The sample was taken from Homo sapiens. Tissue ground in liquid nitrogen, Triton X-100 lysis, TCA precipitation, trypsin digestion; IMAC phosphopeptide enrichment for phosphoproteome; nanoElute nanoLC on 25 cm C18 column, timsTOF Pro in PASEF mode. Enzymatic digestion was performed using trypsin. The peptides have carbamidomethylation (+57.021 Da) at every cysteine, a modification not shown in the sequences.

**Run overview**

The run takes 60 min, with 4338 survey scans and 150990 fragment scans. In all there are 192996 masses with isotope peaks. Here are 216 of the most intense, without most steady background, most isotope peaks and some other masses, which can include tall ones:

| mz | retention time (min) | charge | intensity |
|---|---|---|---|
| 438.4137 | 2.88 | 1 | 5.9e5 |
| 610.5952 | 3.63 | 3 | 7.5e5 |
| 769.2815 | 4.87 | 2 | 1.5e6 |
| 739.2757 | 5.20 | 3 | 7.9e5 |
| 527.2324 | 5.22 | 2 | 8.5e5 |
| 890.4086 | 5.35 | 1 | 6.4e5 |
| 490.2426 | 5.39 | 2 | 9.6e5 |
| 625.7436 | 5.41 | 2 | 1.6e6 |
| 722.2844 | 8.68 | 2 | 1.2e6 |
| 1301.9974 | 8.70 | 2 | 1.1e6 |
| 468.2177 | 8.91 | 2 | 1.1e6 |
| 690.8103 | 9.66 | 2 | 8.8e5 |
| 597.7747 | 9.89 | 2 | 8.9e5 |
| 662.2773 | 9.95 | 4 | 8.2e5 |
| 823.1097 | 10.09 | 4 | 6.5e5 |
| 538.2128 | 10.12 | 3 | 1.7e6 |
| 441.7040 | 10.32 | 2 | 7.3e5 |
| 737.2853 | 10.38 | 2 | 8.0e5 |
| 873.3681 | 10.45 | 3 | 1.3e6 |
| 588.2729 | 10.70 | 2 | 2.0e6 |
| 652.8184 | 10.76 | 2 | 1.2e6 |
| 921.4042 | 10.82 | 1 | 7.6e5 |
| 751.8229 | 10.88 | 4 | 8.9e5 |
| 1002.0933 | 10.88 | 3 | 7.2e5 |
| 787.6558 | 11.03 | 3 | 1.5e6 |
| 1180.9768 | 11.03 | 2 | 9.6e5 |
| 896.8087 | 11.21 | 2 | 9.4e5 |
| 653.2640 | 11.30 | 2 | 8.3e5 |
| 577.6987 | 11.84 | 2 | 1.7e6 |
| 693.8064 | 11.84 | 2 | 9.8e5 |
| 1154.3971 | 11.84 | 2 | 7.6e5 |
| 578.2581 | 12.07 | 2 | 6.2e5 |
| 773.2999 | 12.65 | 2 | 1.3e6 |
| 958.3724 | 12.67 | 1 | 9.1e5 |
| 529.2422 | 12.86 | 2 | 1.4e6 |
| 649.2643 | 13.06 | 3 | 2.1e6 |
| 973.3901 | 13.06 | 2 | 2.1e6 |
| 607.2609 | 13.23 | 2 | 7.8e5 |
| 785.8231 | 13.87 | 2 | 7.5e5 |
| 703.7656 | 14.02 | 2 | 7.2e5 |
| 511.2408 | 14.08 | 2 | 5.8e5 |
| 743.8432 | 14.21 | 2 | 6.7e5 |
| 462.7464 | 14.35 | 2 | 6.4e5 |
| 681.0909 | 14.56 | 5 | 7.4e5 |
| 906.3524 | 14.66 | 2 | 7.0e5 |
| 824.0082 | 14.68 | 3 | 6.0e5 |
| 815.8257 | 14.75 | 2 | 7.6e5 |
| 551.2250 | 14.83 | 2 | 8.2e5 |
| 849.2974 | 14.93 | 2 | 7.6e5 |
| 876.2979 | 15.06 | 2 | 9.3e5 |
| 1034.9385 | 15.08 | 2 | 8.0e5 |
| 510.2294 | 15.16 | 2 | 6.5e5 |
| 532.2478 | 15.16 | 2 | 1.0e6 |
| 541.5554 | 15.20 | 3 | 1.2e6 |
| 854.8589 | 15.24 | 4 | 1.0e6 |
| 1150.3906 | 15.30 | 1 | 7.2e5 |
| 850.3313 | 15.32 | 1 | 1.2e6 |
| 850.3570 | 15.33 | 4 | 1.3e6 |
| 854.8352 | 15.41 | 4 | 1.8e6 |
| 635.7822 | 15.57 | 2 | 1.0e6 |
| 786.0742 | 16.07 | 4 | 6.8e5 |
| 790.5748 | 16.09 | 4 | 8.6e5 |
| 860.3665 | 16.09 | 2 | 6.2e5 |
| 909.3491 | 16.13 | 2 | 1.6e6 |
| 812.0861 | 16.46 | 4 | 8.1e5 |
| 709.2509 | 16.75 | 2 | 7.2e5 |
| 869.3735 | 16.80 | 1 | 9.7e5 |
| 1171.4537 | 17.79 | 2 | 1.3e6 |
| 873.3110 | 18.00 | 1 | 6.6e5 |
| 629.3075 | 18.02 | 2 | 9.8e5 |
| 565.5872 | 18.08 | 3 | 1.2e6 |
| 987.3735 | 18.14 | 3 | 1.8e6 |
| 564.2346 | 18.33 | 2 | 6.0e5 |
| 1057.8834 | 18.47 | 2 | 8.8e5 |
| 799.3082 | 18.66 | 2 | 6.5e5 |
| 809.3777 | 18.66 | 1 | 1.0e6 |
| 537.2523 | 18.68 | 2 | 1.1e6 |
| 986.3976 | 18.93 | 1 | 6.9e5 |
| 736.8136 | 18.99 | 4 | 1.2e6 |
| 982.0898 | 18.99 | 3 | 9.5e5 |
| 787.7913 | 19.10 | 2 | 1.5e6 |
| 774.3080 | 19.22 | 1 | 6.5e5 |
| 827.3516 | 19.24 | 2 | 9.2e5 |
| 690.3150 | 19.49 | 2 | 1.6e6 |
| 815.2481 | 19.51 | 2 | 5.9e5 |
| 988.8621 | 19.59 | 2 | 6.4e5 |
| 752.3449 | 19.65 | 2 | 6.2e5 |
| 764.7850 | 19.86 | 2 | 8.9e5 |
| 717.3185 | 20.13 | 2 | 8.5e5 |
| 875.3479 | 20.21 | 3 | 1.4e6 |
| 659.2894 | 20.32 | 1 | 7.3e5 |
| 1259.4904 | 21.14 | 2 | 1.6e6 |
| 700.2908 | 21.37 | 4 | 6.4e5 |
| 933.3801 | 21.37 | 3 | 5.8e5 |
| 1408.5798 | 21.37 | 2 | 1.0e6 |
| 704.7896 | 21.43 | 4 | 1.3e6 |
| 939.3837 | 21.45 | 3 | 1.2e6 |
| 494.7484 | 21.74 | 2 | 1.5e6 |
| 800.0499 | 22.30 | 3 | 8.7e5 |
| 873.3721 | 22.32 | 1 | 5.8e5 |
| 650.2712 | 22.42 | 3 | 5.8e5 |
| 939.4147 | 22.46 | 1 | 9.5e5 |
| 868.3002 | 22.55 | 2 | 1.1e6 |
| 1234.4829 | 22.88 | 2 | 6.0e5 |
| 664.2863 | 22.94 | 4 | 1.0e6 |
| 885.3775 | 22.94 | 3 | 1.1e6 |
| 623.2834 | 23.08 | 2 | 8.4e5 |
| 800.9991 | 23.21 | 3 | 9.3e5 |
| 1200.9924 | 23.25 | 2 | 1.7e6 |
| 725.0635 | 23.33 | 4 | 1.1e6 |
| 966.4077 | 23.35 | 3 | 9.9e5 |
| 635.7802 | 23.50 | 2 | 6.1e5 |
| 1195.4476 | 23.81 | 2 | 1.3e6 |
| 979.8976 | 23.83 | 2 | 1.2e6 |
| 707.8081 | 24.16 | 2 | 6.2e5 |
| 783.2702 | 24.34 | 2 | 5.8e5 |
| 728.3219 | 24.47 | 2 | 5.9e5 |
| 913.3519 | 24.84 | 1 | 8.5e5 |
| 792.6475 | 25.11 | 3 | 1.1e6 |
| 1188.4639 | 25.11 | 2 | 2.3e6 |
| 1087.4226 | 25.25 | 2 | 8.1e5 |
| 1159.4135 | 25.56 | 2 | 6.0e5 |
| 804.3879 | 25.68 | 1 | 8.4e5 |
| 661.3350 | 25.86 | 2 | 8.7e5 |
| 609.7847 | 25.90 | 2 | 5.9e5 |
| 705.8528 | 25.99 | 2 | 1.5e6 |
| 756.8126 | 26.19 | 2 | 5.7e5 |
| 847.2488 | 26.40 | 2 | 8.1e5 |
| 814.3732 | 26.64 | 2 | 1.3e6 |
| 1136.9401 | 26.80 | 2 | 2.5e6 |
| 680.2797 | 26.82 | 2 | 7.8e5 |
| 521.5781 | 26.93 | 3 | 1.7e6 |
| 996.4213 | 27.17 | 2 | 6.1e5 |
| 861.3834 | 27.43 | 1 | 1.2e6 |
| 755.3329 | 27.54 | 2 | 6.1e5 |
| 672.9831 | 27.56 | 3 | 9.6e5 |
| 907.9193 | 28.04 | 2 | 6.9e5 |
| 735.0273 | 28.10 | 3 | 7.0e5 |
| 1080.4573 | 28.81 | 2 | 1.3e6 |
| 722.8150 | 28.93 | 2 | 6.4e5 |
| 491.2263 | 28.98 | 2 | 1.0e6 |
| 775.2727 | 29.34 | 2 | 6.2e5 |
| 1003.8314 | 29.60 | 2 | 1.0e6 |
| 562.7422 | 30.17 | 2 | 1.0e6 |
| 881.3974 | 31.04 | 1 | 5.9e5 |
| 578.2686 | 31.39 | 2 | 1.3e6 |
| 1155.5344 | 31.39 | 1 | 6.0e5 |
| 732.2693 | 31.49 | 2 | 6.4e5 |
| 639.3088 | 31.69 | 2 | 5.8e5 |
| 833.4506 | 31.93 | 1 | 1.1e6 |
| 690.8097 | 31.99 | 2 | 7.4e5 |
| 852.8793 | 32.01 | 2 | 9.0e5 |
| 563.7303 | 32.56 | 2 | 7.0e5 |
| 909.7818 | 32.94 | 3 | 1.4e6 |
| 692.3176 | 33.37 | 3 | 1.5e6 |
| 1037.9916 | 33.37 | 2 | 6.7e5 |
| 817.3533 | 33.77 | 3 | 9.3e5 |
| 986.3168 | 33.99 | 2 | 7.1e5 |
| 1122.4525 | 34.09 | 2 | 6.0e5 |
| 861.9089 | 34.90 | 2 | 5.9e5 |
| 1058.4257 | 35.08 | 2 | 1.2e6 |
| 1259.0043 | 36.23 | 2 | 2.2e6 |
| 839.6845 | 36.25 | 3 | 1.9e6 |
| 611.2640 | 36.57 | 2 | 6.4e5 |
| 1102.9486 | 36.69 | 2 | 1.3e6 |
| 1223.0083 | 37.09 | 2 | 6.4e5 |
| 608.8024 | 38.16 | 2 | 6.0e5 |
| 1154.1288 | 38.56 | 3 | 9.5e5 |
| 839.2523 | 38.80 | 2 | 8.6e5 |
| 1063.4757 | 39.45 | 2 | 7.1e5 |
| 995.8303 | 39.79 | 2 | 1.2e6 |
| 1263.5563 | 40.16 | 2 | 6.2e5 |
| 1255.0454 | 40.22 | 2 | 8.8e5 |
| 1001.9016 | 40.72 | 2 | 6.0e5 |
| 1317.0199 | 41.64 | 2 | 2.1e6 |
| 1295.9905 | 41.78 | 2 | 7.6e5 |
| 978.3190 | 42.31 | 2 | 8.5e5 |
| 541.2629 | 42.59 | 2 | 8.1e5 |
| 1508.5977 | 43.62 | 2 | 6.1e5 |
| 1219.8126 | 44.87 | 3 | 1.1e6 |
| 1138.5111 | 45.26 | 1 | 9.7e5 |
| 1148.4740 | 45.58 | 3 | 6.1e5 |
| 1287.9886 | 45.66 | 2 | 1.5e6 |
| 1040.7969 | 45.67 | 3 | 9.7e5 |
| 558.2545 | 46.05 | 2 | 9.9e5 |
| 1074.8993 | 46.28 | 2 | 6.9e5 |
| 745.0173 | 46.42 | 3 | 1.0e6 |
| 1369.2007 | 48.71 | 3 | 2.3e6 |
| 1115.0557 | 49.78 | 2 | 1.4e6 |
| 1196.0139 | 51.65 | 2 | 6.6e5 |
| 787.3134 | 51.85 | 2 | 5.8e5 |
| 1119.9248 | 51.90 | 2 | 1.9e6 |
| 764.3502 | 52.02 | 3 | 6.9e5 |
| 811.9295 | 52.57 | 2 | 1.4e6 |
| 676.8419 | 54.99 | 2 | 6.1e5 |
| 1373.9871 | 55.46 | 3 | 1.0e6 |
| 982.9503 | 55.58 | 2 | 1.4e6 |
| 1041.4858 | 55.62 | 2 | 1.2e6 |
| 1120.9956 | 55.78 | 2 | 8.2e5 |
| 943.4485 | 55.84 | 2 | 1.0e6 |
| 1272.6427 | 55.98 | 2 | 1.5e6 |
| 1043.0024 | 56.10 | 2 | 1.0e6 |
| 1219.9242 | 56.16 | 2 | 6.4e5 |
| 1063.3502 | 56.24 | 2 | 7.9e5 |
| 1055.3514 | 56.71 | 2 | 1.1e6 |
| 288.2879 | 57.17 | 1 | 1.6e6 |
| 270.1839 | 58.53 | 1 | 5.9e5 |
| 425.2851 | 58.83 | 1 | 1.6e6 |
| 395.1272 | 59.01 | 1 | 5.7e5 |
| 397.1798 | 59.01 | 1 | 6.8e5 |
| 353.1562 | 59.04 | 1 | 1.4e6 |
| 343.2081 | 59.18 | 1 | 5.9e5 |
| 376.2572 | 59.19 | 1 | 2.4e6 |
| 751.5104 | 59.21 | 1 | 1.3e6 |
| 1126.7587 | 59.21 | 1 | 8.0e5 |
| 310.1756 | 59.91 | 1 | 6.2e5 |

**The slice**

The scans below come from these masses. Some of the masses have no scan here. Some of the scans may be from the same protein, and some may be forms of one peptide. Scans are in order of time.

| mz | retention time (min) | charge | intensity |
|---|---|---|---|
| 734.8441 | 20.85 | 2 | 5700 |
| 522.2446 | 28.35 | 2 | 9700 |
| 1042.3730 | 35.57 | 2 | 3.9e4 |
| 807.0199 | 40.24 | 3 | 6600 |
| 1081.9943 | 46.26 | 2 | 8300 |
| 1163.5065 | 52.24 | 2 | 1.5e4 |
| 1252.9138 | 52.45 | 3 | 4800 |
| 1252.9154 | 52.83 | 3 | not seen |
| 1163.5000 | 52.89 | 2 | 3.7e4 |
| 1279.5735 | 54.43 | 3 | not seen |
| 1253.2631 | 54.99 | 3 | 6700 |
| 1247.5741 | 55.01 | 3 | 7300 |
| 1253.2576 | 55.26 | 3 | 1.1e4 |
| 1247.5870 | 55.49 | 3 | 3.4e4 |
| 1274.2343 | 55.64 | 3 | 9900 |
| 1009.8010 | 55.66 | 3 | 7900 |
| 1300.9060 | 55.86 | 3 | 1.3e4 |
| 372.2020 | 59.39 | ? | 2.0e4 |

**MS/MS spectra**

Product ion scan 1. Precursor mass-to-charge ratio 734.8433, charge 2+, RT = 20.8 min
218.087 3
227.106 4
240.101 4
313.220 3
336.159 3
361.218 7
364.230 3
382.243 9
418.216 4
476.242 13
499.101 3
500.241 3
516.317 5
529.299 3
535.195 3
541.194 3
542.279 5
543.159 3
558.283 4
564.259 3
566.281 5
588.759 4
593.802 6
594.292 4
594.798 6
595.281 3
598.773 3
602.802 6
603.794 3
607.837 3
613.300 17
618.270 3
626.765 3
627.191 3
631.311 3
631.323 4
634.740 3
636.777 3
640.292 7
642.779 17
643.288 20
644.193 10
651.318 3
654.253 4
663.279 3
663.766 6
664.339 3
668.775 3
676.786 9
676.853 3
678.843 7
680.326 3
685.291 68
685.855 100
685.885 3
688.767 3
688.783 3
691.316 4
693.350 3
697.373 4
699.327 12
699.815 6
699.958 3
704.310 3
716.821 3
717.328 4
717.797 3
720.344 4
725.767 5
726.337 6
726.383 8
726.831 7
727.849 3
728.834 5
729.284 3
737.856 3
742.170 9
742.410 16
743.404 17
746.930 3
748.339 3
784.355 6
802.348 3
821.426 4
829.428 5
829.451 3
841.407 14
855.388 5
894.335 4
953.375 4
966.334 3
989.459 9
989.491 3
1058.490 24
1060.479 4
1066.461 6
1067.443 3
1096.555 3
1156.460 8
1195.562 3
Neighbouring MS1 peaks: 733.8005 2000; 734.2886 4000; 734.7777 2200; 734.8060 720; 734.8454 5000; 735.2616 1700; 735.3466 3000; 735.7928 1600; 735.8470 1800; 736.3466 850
Putative peptide: ALKS(ph)CSPELQQK
Probability correct: 95%
Explained peaks: 685.855 [prec-H3PO4^2+], 1058.490 [y9-H3PO4], 642.779 [y10^2+], 742.410 [y6], 699.327 [y11^2+], 989.459 [y8], 382.243 [b4-H3PO4], 1156.460 [y9], 726.337 [prec-NH3^2+], 1066.461 [b9], 593.802 [y10-H3PO4^2+], 542.279 [b5-H3PO4], 516.317 [y4], 855.388 [b8-H3PO4], 953.375 [b8], 588.759 [b10-H2O^2+], 1096.555 [b10-H3PO4], 313.220 [b3], 829.451 [y7], 543.159 [int KS(ph)CS]

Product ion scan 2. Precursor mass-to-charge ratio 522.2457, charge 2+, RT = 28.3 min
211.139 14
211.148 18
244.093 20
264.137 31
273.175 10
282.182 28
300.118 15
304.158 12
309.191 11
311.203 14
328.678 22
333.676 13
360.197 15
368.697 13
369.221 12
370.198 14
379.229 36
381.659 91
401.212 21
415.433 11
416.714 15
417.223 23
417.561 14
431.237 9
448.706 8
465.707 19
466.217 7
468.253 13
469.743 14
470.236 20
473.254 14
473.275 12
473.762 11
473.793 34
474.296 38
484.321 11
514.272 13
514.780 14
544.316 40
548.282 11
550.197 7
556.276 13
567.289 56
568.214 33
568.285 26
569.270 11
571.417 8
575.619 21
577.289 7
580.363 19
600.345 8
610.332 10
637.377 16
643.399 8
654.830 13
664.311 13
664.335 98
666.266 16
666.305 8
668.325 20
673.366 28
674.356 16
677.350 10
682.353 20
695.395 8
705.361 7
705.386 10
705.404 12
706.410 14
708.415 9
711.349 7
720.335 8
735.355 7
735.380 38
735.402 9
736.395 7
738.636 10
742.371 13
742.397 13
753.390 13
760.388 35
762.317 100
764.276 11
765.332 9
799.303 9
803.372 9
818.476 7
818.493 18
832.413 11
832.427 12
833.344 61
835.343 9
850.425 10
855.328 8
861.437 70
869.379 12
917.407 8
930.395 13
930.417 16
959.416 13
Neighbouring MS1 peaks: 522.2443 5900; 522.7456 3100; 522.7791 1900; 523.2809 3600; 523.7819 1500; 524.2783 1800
Putative peptide: LPAPPS(ph)PER
Probability correct: 99%
Explained peaks: 762.317 [y6], 664.335 [y6-H3PO4], 381.659 [y6^2+], 833.344 [y7], 567.289 [y5-H3PO4], 735.380 [y7-H3PO4], 379.229 [b4], 568.214 [y4], 282.182 [b3], 401.212 [y3], 470.236 [y4-H3PO4], 465.707 [y8^2+], 930.417 [y8], 416.714 [y8-H3PO4^2+], 473.254 [prec-H3PO4^2+], 832.427 [y8-H3PO4], 304.158 [y2], 869.379 [b8], 550.197 [y4-H2O]

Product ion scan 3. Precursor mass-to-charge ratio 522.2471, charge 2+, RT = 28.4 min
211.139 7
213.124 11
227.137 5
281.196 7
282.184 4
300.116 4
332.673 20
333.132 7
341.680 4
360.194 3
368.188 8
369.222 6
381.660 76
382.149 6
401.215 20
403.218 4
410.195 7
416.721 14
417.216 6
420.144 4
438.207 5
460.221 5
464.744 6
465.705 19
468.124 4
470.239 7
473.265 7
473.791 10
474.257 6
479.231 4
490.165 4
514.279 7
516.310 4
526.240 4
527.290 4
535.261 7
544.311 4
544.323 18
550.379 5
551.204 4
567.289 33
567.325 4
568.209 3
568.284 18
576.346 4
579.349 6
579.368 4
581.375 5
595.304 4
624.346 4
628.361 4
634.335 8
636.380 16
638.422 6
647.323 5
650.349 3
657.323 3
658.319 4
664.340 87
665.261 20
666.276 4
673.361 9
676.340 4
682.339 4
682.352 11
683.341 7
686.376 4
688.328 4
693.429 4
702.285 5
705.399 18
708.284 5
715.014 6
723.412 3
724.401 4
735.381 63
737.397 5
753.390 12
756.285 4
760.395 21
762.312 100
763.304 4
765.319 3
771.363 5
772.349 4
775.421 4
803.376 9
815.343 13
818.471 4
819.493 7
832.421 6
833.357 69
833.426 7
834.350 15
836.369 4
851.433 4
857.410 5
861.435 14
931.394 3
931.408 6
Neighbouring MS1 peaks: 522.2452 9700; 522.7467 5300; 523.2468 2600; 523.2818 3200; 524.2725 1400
Same precursor as scan 2 and at about the same time. The peaks in common include that scan's b3, y3, y4, y6, y6^2+, y7 and y8^2+.
Putative peptide: LPAPPS(ph)PER
Probability correct: 99%
Explained peaks: 762.312 [y6], 664.340 [y6-H3PO4], 381.660 [y6^2+], 833.357 [y7], 735.381 [y7-H3PO4], 567.289 [y5-H3PO4], 332.673 [y6-H3PO4^2+], 665.261 [y5], 401.215 [y3], 465.705 [y8^2+], 416.721 [y8-H3PO4^2+], 815.343 [y7-H2O], 368.188 [y7-H3PO4^2+], 211.139 [b2], 473.265 [prec-H3PO4^2+], 470.239 [y4-H3PO4], 333.132 [y5^2+], 832.421 [y8-H3PO4], 282.184 [b3], 568.209 [y4]

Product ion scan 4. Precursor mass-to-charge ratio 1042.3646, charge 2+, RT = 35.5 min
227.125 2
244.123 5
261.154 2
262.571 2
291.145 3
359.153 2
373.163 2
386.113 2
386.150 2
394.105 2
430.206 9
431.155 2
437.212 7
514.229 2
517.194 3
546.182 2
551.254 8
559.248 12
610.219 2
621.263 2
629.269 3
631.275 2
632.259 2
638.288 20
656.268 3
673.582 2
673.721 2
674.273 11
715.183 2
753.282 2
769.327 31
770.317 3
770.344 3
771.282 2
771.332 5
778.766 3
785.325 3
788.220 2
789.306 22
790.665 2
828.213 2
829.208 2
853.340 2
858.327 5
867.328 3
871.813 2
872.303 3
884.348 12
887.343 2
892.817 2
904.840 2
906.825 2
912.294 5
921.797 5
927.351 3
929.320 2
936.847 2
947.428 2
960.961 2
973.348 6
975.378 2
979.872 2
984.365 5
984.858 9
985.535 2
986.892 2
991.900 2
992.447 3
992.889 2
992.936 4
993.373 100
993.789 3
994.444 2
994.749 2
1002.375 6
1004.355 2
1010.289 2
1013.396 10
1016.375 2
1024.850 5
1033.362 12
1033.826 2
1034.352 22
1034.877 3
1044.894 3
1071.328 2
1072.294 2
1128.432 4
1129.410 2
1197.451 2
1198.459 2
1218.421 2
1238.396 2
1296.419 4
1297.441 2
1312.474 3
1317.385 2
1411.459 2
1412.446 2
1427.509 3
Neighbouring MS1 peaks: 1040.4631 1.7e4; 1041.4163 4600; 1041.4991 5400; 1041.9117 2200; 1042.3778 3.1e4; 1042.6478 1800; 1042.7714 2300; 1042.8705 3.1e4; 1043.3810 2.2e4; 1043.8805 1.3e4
Putative peptide: S(ph)SDNQWSADEDEGQLS(ph)R
Probability correct: 70%
Alternatives: SS(ph)DNQWSADEDEGQLS(ph)R, 15%; SSDNQWS(ph)ADEDEGQLS(ph)R, 5%
Explained peaks (first sequence): 993.373 [prec-H3PO4^2+], 769.327 [y6], 884.348 [y7], 1033.362 [prec-H2O^2+], 1013.396 [y8], 551.254 [y10-H3PO4^2+], 973.348 [b9-H3PO4], 858.327 [b8-H3PO4], 1128.432 [y9], 867.328 [y7-NH3], 1071.328 [b9], 906.825 [y15-NH3^2+]

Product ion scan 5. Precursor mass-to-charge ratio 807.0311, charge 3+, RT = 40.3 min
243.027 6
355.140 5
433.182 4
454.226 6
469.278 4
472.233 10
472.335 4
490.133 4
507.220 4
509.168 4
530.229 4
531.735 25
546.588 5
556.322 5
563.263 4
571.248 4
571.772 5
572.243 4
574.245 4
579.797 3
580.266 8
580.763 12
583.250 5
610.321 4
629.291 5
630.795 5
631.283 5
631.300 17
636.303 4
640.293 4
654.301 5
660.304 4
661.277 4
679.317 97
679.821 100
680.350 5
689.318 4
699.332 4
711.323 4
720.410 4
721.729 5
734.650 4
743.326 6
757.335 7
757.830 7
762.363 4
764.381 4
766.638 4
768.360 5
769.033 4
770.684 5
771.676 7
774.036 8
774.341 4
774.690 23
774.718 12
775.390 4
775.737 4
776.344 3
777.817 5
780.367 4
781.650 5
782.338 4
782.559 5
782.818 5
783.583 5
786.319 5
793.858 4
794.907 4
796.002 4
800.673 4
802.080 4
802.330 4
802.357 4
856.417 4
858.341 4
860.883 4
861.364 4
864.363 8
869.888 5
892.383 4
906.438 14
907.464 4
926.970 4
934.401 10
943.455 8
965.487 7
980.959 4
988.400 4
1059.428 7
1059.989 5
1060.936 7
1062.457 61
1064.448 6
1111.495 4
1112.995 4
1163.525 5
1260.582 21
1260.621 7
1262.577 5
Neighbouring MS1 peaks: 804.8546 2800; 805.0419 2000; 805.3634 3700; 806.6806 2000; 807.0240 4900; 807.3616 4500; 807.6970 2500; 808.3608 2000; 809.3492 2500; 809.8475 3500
Putative peptide: T(ph)PSLRSPDQPPPCPQFMAQGK
Probability correct: 45%
Alternatives: TPSLRS(ph)PDQPPPCPQFMAQGK, 35%; TPS(ph)LRSPDQPPPCPQFMAQGK, 5%
Explained peaks (first sequence): 679.821 [y12^2+ isotope], 679.317 [y12^2+], 1062.457 [b9], 531.735 [b9^2+], 1260.582 [y11], 906.438 [y8], 934.401 [b8], 580.266 [b10^2+], 757.830 [b13^2+ isotope], 757.335 [b13^2+], 869.888 [b15^2+], 630.795 [y11^2+], 1163.525 [y10], 355.140 [int PPC], 802.357 [b7-NH3], 571.248 [b10-H2O^2+], 861.364 [b15-NH3^2+], 860.883 [b15-H2O^2+], 579.797 [b11-H3PO4^2+]

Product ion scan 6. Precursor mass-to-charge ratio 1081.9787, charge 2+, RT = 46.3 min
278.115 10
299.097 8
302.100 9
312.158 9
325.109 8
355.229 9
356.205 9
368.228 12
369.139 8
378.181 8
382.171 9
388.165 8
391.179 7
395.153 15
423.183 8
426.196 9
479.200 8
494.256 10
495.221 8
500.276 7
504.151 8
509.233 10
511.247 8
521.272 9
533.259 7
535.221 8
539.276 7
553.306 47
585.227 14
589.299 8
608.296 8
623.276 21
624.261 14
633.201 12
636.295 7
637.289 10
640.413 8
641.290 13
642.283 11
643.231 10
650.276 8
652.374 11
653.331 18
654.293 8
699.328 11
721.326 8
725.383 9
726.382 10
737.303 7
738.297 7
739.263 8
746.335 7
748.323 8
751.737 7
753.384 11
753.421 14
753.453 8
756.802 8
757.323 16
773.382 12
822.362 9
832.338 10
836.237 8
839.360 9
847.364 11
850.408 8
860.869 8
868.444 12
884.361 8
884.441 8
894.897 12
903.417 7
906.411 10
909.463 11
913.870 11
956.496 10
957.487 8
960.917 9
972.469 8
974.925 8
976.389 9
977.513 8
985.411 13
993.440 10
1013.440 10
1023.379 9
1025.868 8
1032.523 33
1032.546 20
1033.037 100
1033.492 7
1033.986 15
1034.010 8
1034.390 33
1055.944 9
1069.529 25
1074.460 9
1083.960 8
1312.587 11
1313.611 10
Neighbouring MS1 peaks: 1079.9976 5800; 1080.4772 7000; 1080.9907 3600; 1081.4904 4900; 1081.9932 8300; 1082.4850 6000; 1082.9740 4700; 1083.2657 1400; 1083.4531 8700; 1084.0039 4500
Putative peptide: IELNDS(ph)VNENSDTVGQIVH
Probability correct: 90%
Explained peaks: 553.306 [y5], 1069.529 [y10], 753.421 [y7], 868.444 [y8], 368.228 [y3], 753.384 [b7-H3PO4], 1312.587 [y12], 847.364 [y15^2+], 652.374 [y6], 960.917 [y17^2+], 654.293 [b6-H3PO4]

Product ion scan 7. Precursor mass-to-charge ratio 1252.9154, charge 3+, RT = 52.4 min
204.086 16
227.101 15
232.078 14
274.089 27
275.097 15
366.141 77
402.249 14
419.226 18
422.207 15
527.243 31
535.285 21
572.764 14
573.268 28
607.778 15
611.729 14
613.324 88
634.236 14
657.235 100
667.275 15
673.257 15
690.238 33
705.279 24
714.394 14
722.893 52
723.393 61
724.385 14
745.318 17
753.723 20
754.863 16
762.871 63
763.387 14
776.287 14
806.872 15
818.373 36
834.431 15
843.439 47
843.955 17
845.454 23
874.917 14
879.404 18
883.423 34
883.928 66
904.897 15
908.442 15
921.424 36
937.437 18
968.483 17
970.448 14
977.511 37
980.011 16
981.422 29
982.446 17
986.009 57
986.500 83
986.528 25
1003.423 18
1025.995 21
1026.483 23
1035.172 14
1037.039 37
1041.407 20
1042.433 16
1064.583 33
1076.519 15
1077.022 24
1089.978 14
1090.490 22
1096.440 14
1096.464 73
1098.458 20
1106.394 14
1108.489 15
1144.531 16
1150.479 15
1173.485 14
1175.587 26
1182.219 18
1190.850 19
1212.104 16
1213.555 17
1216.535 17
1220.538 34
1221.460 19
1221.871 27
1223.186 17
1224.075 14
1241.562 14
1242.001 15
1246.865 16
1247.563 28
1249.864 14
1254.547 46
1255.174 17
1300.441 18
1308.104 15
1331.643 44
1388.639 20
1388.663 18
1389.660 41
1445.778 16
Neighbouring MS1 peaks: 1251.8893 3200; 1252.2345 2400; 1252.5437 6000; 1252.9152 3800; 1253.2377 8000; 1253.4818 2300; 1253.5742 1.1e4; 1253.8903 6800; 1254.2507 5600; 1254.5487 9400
Putative peptide: AM(ox)VADNSLYDPESPVTPSTPGSPPVSPGPLS(ph)PGGTPGK
Probability correct: 40%
Alternatives: AM(ox)VADNSLYDPES(ph)PVTPSTPGSPPVSPGPLSPGGTPGK, 20%; AM(ox)VADNSLYDPESPVTPSTPGSPPVS(ph)PGPLSPGGTPGK, 15%; AM(ox)VADNSLYDPESPVT(ph)PSTPGSPPVSPGPLSPGGTPGK, 5%
Explained peaks (first sequence): 613.324 [y7], 1096.464 [b10], 883.928 [y19^2+ isotope], 762.871 [y16^2+], 818.373 [b8], 883.423 [y19^2+], 981.422 [b9], 1077.022 [y23^2+ isotope], 705.279 [b7], 1025.995 [y22^2+], 1388.663 [y29^2+], 968.483 [y21-H2O^2+], 1213.555 [y13-H2O], 1144.531 [y12], 834.431 [y19-H3PO4^2+], 1076.519 [y23^2+], 607.778 [y13-NH3^2+], 572.764 [y12^2+], 874.917 [y19-NH3^2+]

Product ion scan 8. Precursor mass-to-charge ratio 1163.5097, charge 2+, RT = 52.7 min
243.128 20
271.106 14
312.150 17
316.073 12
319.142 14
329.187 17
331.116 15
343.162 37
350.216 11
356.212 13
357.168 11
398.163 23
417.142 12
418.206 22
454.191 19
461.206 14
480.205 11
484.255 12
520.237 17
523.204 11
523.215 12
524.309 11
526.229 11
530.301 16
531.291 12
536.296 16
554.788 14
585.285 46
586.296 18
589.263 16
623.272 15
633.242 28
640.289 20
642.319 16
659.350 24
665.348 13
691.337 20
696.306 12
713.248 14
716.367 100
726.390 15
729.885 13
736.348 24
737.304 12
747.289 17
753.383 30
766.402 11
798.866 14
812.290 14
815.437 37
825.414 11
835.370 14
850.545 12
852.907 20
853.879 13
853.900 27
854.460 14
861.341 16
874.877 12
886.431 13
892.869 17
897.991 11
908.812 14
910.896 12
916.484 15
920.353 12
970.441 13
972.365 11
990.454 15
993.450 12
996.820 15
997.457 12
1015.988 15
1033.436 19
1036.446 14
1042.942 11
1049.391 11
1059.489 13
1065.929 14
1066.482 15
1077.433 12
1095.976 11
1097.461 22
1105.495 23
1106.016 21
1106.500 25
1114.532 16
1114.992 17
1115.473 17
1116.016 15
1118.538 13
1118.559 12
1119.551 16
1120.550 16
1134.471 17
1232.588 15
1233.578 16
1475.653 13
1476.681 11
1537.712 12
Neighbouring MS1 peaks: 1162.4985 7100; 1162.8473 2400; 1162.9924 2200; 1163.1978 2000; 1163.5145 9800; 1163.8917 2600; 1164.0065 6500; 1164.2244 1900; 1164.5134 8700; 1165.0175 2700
Against scan 6, the neutral mass is about 163.06 Da heavier. Shifted by that mass: scan 6's y3 to 531.291 (y4 here), y5 to 716.367 (y6 here), y6 to 815.437 (y7 here), y7 to 916.484 (y8 here), y10 to 1232.588 (y11 here).
Putative peptide: IELNDS(ph)VNENSDTVGQIVHY
Probability correct: 99%
Explained peaks: 716.367 [y6], 585.285 [b5], 343.162 [int LND], 815.437 [y7], 753.383 [b7-H3PO4], 659.350 [y5], 418.206 [y3], 243.128 [b2], 1033.436 [y18-H2O^2+], 1120.550 [y10 2nd isotope], 1114.532 [prec-H3PO4^2+], 642.319 [y5-NH3], 1119.551 [y10 isotope], 916.484 [y8], 1232.588 [y11], 319.142 [y2], 1118.538 [y10], 1475.653 [y13], 356.212 [b3], 531.291 [y4], 993.450 [y18-H3PO4^2+], 350.216 [int IVH]

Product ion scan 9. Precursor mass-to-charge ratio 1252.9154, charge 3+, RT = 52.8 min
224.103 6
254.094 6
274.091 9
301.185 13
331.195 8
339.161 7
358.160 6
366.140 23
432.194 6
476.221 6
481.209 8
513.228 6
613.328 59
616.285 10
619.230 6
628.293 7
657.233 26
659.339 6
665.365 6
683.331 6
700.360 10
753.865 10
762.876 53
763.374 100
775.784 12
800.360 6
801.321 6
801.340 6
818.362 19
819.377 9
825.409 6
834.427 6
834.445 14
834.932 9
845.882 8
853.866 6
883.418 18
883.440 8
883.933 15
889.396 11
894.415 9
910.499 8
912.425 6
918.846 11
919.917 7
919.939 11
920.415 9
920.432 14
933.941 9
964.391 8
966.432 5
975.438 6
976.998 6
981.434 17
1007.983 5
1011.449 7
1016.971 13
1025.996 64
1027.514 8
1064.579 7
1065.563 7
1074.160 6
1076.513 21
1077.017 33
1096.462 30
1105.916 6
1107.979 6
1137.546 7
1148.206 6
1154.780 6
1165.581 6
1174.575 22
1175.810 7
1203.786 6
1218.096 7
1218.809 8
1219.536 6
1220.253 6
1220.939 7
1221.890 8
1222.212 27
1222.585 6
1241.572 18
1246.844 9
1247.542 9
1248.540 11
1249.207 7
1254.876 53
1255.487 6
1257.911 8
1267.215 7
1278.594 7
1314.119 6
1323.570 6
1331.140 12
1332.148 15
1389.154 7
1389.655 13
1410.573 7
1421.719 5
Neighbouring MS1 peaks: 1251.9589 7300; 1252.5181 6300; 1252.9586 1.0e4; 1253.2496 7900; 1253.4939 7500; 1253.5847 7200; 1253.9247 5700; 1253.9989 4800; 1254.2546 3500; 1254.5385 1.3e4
Putative peptide: AM(ox)VADNSLYDPESPVTPSTPGSPPVS(ph)PGPLSPGGTPGK
Probability correct: 90%
Explained peaks: 1025.996 [y22^2+], 613.328 [y7], 762.876 [y16^2+], 1077.017 [y23^2+ isotope], 1096.462 [b10], 1174.575 [y25^2+], 1076.513 [y23^2+], 818.362 [b8], 981.434 [b9], 834.445 [y19-H3PO4^2+], 301.185 [y3], 1016.971 [y22-H2O^2+], 1331.140 [y28^2+], 700.360 [y8], 753.865 [y16-H2O^2+], 616.285 [y13^2+], 933.941 [y20^2+], 910.499 [y10], 883.440 [y19^2+], 964.391 [b9-NH3], 1027.514 [y23-H3PO4^2+], 1218.096 [y26^2+], 1064.579 [y12], 800.360 [b8-H2O], 801.340 [b8-NH3], 683.331 [y8-NH3], 1220.253 [prec-H3PO4^3+], 665.365 [y15-H3PO4^2+], 976.998 [y22-H3PO4^2+], 1165.581 [y25-H2O^2+]

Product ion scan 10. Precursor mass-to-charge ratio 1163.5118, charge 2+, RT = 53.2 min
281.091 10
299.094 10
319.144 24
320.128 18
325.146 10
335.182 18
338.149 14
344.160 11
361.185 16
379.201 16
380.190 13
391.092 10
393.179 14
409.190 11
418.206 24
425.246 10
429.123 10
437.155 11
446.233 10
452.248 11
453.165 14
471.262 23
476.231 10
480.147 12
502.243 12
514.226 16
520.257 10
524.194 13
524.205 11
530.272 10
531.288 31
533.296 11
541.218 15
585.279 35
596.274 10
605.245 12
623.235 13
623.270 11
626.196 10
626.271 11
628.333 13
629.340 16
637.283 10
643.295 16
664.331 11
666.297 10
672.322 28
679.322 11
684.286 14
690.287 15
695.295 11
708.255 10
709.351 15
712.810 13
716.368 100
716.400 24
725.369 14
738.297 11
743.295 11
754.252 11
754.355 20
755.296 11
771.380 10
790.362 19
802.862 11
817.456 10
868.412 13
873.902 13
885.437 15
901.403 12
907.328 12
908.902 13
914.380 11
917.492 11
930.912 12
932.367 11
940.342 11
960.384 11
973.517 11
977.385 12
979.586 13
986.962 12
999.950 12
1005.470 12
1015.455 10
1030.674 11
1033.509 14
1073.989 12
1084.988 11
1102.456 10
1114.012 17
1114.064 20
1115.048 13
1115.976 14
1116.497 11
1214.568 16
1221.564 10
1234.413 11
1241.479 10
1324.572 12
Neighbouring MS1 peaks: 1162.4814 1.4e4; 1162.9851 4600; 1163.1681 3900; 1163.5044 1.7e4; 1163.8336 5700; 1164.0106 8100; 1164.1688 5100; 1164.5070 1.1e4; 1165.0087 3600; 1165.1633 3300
Same precursor as scan 8 and at about the same time. A modification may sit on another residue here, which would move the fragments between the two sites. Shared peaks include scan 8's b5, y2, y3, y4 and y6.
Putative peptide: IELNDSVNENS(ph)DTVGQIVHY
Probability correct: 70%
Alternatives: IELNDSVNENSDT(ph)VGQIVHY, 20%
Explained peaks (first sequence): 716.368 [y6], 585.279 [b5], 531.288 [y4], 672.322 [b6], 319.144 [y2], 418.206 [y3], 754.355 [b7-NH3], 1214.568 [y11-H3PO4], 885.437 [b8], 868.412 [b8-NH3], 977.385 [y17-NH3^2+], 452.248 [b4-H2O], 771.380 [b7]

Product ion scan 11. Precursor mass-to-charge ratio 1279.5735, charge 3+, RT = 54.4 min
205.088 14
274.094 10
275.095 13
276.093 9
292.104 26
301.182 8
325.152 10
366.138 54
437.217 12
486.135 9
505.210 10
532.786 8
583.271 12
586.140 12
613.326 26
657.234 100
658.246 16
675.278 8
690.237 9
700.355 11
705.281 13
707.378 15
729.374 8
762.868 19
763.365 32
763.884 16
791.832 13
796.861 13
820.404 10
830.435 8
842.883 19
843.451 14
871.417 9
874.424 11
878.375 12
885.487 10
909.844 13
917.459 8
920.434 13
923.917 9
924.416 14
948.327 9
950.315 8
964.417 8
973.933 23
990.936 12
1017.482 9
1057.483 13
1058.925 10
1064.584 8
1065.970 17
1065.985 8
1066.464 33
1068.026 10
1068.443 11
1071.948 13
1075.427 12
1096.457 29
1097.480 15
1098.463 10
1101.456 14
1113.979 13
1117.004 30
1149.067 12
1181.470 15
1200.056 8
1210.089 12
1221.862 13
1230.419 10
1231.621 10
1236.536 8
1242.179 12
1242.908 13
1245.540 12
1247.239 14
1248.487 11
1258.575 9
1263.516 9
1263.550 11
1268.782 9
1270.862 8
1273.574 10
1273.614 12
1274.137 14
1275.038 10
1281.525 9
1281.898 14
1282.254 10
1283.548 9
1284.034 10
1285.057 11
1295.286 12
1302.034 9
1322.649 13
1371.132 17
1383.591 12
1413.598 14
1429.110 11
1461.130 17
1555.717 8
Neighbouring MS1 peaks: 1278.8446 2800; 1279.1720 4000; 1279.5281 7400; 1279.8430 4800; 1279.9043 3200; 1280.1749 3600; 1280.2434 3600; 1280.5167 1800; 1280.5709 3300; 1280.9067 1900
Against scan 9, this peptide measures about 79.97 Da heavier. Shared peaks include that scan's b10, y3, y7, y8, y12 and y16^2+. Shifted by that mass, divided by the ion's charge: scan 9's y20^2+ to 973.933, y22^2+ to 1065.985, y28^2+ to 1371.132.
Putative peptide: AM(ox)VADNSLYDPESPVTPSTPGS(ph)PPVS(ph)PGPLSPGGTPGK
Probability correct: 65%
Alternatives: AM(ox)VADNSLYDPESPVTPST(ph)PGSPPVS(ph)PGPLSPGGTPGK, 10%
Explained peaks (first sequence): 763.365 [y16^2+ isotope], 1096.457 [b10], 613.326 [y7], 973.933 [y20^2+], 762.868 [y16^2+], 1371.132 [y28^2+], 705.281 [b7], 1273.614 [y27-H3PO4^2+], 874.424 [y19-H3PO4^2+], 700.355 [y8], 1273.574 [prec-H2O^3+], 301.182 [y3], 532.786 [y12^2+], 1065.985 [y22^2+], 1064.584 [y12], 964.417 [b9-NH3]

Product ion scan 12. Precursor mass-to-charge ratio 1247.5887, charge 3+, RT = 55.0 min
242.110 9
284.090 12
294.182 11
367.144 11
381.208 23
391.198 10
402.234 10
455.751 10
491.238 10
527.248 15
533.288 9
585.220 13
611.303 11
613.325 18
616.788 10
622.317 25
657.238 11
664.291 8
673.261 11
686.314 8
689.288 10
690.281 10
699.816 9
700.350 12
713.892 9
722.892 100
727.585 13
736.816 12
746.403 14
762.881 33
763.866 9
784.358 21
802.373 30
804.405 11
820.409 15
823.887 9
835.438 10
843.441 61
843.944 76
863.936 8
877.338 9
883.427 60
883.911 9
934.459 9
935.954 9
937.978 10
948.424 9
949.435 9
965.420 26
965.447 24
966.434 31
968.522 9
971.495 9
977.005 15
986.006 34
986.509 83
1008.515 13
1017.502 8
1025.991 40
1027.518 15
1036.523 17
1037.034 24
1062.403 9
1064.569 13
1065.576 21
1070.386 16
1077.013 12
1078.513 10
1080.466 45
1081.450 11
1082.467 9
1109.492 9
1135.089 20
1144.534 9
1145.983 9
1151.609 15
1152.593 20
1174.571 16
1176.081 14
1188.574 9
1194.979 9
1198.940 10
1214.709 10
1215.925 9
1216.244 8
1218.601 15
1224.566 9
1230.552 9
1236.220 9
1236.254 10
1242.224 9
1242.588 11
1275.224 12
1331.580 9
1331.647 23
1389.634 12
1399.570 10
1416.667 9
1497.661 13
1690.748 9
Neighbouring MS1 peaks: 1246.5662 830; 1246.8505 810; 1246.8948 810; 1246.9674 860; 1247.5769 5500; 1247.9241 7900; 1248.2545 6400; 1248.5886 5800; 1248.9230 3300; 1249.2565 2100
Putative peptide: AMVADNSLYDPESPVTPSTPGS(ph)PPVSPGPLSPGGTPGK
Probability correct: 40%
Alternatives: AMVADNSLYDPESPVTPST(ph)PGSPPVSPGPLSPGGTPGK, 25%; AMVADNSLYDPESPVTPS(ph)TPGSPPVSPGPLSPGGTPGK, 15%; AMVADNSLYDPESPVTPSTPGSPPVS(ph)PGPLSPGGTPGK, 5%
Explained peaks (first sequence): 722.892 [y16^2+], 883.427 [y19^2+], 1080.466 [b10], 1025.991 [y22^2+], 802.373 [b8], 965.447 [b9], 784.358 [b8-H2O], 613.325 [y7], 1174.571 [y25^2+], 1151.609 [y13], 977.005 [y22-H3PO4^2+], 1027.518 [y23-H3PO4^2+], 1064.569 [y12], 700.350 [y8], 611.303 [int PESPVT], 294.182 [int PPV], 455.751 [y10^2+], 402.234 [y4], 689.288 [b7], 949.435 [b9-NH3 isotope], 713.892 [y16-H2O^2+], 948.424 [b9-NH3], 1690.748 [b16]

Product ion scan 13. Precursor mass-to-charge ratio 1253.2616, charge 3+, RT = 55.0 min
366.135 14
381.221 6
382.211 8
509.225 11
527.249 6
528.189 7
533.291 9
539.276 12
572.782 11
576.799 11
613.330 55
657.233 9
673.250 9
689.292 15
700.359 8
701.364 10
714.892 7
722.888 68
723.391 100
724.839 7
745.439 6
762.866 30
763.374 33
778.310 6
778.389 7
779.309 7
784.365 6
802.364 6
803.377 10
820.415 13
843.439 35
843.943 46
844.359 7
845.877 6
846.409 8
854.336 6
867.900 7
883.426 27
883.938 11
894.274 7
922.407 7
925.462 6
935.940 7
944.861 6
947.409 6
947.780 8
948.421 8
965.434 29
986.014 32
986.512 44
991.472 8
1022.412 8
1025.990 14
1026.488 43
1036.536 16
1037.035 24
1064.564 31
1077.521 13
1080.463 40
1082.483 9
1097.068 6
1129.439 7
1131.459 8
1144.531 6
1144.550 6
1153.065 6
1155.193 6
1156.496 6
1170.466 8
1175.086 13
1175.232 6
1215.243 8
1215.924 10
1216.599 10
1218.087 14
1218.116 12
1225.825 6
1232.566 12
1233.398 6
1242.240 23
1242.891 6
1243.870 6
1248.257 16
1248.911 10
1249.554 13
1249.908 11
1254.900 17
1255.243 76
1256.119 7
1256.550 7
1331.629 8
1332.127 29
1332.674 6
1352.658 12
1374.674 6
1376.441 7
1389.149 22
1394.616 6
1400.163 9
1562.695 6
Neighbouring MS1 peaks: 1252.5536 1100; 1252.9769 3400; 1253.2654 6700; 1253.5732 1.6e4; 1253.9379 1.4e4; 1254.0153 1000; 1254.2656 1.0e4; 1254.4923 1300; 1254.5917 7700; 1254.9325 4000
Putative peptide: AMVADNSLYDP(ox)ES(ph)PVTPSTPGSPPVSPGPLSPGGTPGK isolated at M+1
Probability correct: 35%
Alternatives: AMVADNSLYDPES(ph)P(ox)VTPSTPGSPPVSPGPLSPGGTPGK isolated at M+1, 15%
Explained peaks (first sequence): 723.391 [y16^2+ isotope], 722.888 [y16^2+], 613.330 [y7], 843.943 [y19^2+ isotope], 986.512 [y22^2+ isotope], 1080.463 [b10], 843.439 [y19^2+], 986.014 [y22^2+], 1064.564 [y12], 965.434 [b9], 1037.035 [y23^2+ isotope], 1036.536 [y23^2+], 689.292 [b7], 1218.087 [y26^2+], 701.364 [y8 isotope], 948.421 [b9-NH3], 700.359 [y8], 802.364 [b8], 947.409 [b9-H2O], 784.365 [b8-H2O]

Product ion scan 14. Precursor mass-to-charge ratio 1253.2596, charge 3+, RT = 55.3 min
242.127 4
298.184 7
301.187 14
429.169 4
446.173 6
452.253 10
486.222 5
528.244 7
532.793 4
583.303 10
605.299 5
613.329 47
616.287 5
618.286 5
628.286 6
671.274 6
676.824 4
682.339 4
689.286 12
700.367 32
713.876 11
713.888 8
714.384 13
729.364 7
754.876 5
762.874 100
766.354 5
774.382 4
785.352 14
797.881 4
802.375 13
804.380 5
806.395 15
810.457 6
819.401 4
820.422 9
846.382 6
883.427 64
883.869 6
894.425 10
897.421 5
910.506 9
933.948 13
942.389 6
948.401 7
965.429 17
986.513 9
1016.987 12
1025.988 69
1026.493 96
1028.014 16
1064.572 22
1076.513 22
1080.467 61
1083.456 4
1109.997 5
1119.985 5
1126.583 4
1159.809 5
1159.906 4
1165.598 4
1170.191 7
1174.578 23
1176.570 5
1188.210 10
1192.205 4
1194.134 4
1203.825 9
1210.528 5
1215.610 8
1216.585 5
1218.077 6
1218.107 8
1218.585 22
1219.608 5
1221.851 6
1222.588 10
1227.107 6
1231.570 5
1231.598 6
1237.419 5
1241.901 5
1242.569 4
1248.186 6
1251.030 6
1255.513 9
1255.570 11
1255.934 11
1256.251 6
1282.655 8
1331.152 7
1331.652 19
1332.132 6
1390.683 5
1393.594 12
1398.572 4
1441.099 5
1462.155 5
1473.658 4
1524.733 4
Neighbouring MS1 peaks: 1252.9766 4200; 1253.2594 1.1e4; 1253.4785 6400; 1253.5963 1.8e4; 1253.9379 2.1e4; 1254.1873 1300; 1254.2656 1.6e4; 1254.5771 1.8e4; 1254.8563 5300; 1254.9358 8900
Putative peptide: AMVADNSLYDP(ox)ESPVTPSTPGSPPVS(ph)PGPLSPGGTPGK isolated at M+1
Probability correct: 55%
Alternatives: AMVADNSLYDPESP(ox)VTPSTPGSPPVS(ph)PGPLSPGGTPGK isolated at M+1, 35%
Explained peaks (first sequence): 762.874 [y16^2+], 1026.493 [y22^2+ isotope], 1025.988 [y22^2+], 883.427 [y19^2+], 1080.467 [b10], 613.329 [y7], 700.367 [y8], 1174.578 [y25^2+], 1064.572 [y12], 1076.513 [y23^2+], 965.429 [b9], 806.395 [y17^2+], 301.187 [y3], 785.352 [b8-NH3], 933.948 [y20^2+], 802.375 [b8], 714.384 [y16-H3PO4^2+ isotope], 689.286 [b7], 1016.987 [y22-H2O^2+], 452.253 [int PGPLS], 910.506 [y10], 1218.107 [y26^2+], 713.888 [y16-H3PO4^2+], 948.401 [b9-NH3], 671.274 [b7-H2O], 1231.570 [y13], 616.287 [y13^2+], 1524.733 [y16], 682.339 [y8-H2O], 797.881 [y17-NH3^2+], 774.382 [a8], 532.793 [y12^2+], 1165.598 [y25-H2O^2+]

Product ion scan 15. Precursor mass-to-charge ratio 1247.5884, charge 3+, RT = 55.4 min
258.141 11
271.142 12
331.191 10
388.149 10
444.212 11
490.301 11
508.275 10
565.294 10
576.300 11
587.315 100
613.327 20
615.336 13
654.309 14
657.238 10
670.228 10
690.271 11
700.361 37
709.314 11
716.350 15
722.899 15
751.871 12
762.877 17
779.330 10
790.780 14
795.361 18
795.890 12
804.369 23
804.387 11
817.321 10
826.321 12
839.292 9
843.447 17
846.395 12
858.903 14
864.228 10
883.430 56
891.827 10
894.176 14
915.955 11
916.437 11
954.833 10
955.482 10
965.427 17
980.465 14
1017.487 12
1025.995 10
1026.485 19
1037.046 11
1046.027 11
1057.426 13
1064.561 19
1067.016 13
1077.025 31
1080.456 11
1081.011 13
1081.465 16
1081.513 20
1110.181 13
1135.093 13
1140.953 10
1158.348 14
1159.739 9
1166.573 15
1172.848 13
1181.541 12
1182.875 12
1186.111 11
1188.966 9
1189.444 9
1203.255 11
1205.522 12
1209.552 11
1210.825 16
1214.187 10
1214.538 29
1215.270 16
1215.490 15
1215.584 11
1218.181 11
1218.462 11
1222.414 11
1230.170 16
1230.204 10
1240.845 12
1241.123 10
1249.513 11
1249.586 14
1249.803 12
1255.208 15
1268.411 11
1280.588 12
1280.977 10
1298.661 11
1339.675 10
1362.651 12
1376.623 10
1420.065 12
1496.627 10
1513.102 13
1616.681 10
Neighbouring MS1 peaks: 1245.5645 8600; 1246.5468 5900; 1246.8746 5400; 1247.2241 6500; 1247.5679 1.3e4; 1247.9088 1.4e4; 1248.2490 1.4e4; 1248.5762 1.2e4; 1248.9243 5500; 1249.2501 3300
Putative peptide: AMVADNSLYDPESPVTPSTPGSPPVS(ph)PGPLSPGGTPGK
Probability correct: 40%
Alternatives: AMVADNSLYDPESPVTPSTPGS(ph)PPVSPGPLSPGGTPGK, 10%
Explained peaks (first sequence): 883.430 [y19^2+], 700.361 [y8], 1214.538 [y13-NH3], 613.327 [y7], 1064.561 [y12], 965.427 [b9], 762.877 [y16^2+], 1017.487 [y22-NH3^2+], 1080.456 [b10], 1025.995 [y22^2+], 1339.675 [y29-H3PO4^2+]

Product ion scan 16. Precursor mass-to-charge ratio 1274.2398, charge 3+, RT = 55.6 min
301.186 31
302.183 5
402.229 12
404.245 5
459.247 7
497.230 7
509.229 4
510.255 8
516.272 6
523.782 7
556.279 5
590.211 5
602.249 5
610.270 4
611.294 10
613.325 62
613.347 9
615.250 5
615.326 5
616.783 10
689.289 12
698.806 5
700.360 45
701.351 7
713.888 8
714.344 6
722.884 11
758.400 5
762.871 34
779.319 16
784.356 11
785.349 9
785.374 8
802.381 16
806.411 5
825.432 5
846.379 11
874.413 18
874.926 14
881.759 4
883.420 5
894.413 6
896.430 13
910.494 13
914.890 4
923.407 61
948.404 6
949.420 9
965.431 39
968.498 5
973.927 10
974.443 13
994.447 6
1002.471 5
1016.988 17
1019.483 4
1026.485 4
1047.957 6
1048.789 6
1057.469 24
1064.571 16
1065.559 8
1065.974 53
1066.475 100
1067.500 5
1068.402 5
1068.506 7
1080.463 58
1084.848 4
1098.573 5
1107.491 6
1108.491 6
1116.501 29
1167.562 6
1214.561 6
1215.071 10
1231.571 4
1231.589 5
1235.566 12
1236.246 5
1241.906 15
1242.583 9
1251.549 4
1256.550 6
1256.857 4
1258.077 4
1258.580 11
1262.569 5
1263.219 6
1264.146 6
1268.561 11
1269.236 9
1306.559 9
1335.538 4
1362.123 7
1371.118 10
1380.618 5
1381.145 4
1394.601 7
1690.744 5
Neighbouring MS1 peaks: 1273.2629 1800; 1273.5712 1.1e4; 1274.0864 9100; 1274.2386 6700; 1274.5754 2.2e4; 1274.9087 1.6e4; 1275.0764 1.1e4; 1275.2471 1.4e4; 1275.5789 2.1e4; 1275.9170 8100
Against scan 9, the neutral mass is about 63.97 Da heavier. The peaks in common include scan 9's y3, y7, y8, y10, y12 and y16^2+.
Putative peptide: AMVADNSLYDPESPVTPSTPGS(ph)PPVS(ph)PGPLSPGGTPGK
Probability correct: 98%
Explained peaks: 1066.475 [y22^2+ isotope], 613.325 [y7], 923.407 [y19^2+], 1080.463 [b10], 1065.974 [y22^2+], 700.360 [y8], 965.431 [b9], 762.871 [y16^2+], 301.186 [y3], 1116.501 [y23^2+], 1057.469 [y22-NH3^2+], 874.413 [y19-H3PO4^2+], 1016.988 [y22-H3PO4^2+], 802.381 [b8], 1064.571 [y12], 910.494 [y10], 402.229 [y4], 689.289 [b7], 846.379 [y17^2+], 1268.561 [prec-NH3^3+], 784.356 [b8-H2O], 1258.580 [y26^2+ isotope], 1371.118 [y28^2+], 973.927 [y20^2+], 1215.071 [y25^2+ isotope], 785.349 [b8-NH3], 1306.559 [b12], 713.888 [y16-H3PO4^2+], 510.255 [int PESPV], 523.782 [y12-H2O^2+], 1362.123 [y28-H2O^2+], 459.247 [y5], 714.344 [y15^2+], 948.404 [b9-NH3], 516.272 [y6], 1107.491 [y23-H2O^2+], 1214.561 [y25^2+], 615.250 [int PGS(ph)PPV], 602.249 [b6], 1690.744 [b16], 1067.500 [y23-H3PO4^2+], 1231.571 [y13], 914.890 [y19-NH3^2+], 1258.077 [y26^2+]

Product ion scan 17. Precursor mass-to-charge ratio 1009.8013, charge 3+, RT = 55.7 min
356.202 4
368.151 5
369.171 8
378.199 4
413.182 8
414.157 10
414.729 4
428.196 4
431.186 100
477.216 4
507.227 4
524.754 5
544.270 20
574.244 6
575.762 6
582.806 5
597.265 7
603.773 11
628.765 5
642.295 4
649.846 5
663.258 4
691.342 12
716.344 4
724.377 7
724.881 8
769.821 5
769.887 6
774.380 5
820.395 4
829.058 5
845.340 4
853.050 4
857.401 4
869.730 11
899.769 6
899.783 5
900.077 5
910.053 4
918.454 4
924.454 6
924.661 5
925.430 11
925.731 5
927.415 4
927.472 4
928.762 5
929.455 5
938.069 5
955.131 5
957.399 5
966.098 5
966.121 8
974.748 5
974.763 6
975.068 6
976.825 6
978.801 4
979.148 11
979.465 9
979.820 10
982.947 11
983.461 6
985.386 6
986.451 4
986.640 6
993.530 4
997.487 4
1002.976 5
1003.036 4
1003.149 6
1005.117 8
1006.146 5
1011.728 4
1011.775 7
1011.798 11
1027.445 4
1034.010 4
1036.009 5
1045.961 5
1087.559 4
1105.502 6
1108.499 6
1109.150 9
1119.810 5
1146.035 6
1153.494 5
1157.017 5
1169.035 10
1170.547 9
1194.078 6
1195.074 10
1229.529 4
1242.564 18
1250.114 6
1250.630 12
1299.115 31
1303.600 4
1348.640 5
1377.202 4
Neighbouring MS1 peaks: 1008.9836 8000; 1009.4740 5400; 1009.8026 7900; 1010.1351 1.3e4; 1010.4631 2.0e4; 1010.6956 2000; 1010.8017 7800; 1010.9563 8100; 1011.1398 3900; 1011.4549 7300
Putative peptide: GHHVLM(ox)VS(ph)LDFSLFQDTMAVGSELQGL
Probability correct: 50%
Explained peaks: 544.270 [b10-H3PO4^2+], 691.342 [b6], 1348.640 [y13], 957.399 [b8], 1087.559 [y11-H2O]

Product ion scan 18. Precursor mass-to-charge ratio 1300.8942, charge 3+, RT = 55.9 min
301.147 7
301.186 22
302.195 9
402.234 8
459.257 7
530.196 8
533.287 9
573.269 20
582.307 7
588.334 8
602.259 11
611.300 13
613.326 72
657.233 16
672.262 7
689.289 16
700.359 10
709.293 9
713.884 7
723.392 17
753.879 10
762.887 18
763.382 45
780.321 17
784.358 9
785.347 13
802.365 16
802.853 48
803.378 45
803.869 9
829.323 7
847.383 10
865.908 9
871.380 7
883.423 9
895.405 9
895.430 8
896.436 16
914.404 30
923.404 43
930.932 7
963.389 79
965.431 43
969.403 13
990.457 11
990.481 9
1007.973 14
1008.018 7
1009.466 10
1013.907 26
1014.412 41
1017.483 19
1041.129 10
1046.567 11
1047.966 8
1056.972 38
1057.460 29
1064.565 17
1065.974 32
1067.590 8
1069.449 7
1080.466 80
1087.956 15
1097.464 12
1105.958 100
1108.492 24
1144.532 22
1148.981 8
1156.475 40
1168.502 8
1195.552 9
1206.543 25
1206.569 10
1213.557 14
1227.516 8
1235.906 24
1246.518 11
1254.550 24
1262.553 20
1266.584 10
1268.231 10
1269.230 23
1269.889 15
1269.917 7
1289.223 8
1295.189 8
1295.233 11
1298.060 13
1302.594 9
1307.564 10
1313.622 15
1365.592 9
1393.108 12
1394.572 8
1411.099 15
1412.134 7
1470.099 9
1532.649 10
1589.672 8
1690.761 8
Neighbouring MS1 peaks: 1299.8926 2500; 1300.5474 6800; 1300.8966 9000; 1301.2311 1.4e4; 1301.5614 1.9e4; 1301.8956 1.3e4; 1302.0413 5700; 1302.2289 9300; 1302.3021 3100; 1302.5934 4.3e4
Relative to scan 16, this peptide measures about 79.96 Da heavier. Recurring here: scan 16's b8, b9, b10, b16, y3, y4, y5 and y7. Shifted by that mass, divided by the ion's charge: scan 16's y8 to 780.321, y10 to 990.457, y12 to 1144.532, y16^2+ to 802.853, y19^2+ to 963.389.
Putative peptide: AMVADNSLYDPESPVTPSTPGS(ph)PPVS(ph)PGPLS(ph)PGGTPGK
Probability correct: 90%
Explained peaks: 1105.958 [y22^2+], 1080.466 [b10], 963.389 [y19^2+], 613.326 [y7], 802.853 [y16^2+], 965.431 [b9], 1014.412 [y20^2+ isotope], 1156.475 [y23^2+], 1056.972 [y22-H3PO4^2+], 914.404 [y19-H3PO4^2+], 1013.907 [y20^2+], 1254.550 [y25^2+], 1144.532 [y12], 301.186 [y3], 780.321 [y8], 802.365 [b8], 689.289 [b7], 1411.099 [y28^2+], 1213.557 [y13-H3PO4], 785.347 [b8-NH3], 1298.060 [y26^2+], 611.300 [int PESPVT], 1097.464 [y22-NH3^2+], 602.259 [b6], 990.457 [y10], 1295.233 [prec-NH3^3+], 1046.567 [y12-H3PO4], 753.879 [y16-H3PO4^2+], 1268.231 [prec-H3PO4^3+], 784.358 [b8-H2O], 402.234 [y4], 1690.761 [b16], 459.257 [y5], 672.262 [b7-NH3]

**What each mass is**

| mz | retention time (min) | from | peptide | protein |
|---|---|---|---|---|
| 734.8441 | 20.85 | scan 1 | ALKS(ph)CSPELQQK | CBR1 |
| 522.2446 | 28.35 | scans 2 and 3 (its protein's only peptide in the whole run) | LPAPPS(ph)PER | REC8 (rests on one peptide) |
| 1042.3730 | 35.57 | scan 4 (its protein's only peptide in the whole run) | S(ph)SDNQWSADEDEGQLS(ph)R (site uncertain) | HIGD1C (rests on one peptide) |
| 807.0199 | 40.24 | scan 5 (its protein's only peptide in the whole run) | T(ph)PSLRSPDQPPPCPQFMAQGK (site uncertain) | PXN (rests on one peptide) |
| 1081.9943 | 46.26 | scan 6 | IELNDS(ph)VNENSDTVGQIVH | RELL1 |
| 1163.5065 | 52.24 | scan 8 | IELNDS(ph)VNENSDTVGQIVHY | RELL1 |
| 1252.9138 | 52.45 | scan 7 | AM(ox)VADNSLYDPESPVTPSTPGSPPVSPGPLS(ph)PGGTPGK (only a guess) | RELL1, if the peptide is right |
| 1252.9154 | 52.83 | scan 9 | AM(ox)VADNSLYDPESPVTPSTPGSPPVS(ph)PGPLSPGGTPGK | RELL1 |
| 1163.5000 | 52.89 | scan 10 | IELNDSVNENS(ph)DTVGQIVHY (site uncertain) | RELL1 |
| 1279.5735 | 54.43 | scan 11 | AM(ox)VADNSLYDPESPVTPSTPGS(ph)PPVS(ph)PGPLSPGGTPGK (uncertain) | RELL1, if the peptide is right |
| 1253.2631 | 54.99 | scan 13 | AMVADNSLYDP(ox)ES(ph)PVTPSTPGSPPVSPGPLSPGGTPGK isolated at M+1 (only a guess) | RELL1, if the peptide is right |
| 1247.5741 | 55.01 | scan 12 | AMVADNSLYDPESPVTPSTPGS(ph)PPVSPGPLSPGGTPGK (site uncertain) | RELL1 |
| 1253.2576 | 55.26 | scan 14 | AMVADNSLYDP(ox)ESPVTPSTPGSPPVS(ph)PGPLSPGGTPGK isolated at M+1 (site uncertain) | RELL1 |
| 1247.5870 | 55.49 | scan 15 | AMVADNSLYDPESPVTPSTPGSPPVS(ph)PGPLSPGGTPGK (only a guess) | RELL1, if the peptide is right |
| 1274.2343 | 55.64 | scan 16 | AMVADNSLYDPESPVTPSTPGS(ph)PPVS(ph)PGPLSPGGTPGK | RELL1 |
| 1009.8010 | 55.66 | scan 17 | GHHVLM(ox)VS(ph)LDFSLFQDTMAVGSELQGL (uncertain) | CELSR3, if the peptide is right |
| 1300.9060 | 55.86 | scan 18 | AMVADNSLYDPESPVTPSTPGS(ph)PPVS(ph)PGPLS(ph)PGGTPGK | RELL1 |
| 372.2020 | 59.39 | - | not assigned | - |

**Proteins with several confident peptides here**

- Scans 6, 8, 9, 10, 12, 14, 16 and 18: 3 peptides of RELT-like protein 1 (RELL1, Q8IUW5). These scans cover residues 104-123 and 136-173 of its 271 residues. Scans 7, 11, 13 and 15 may belong here too.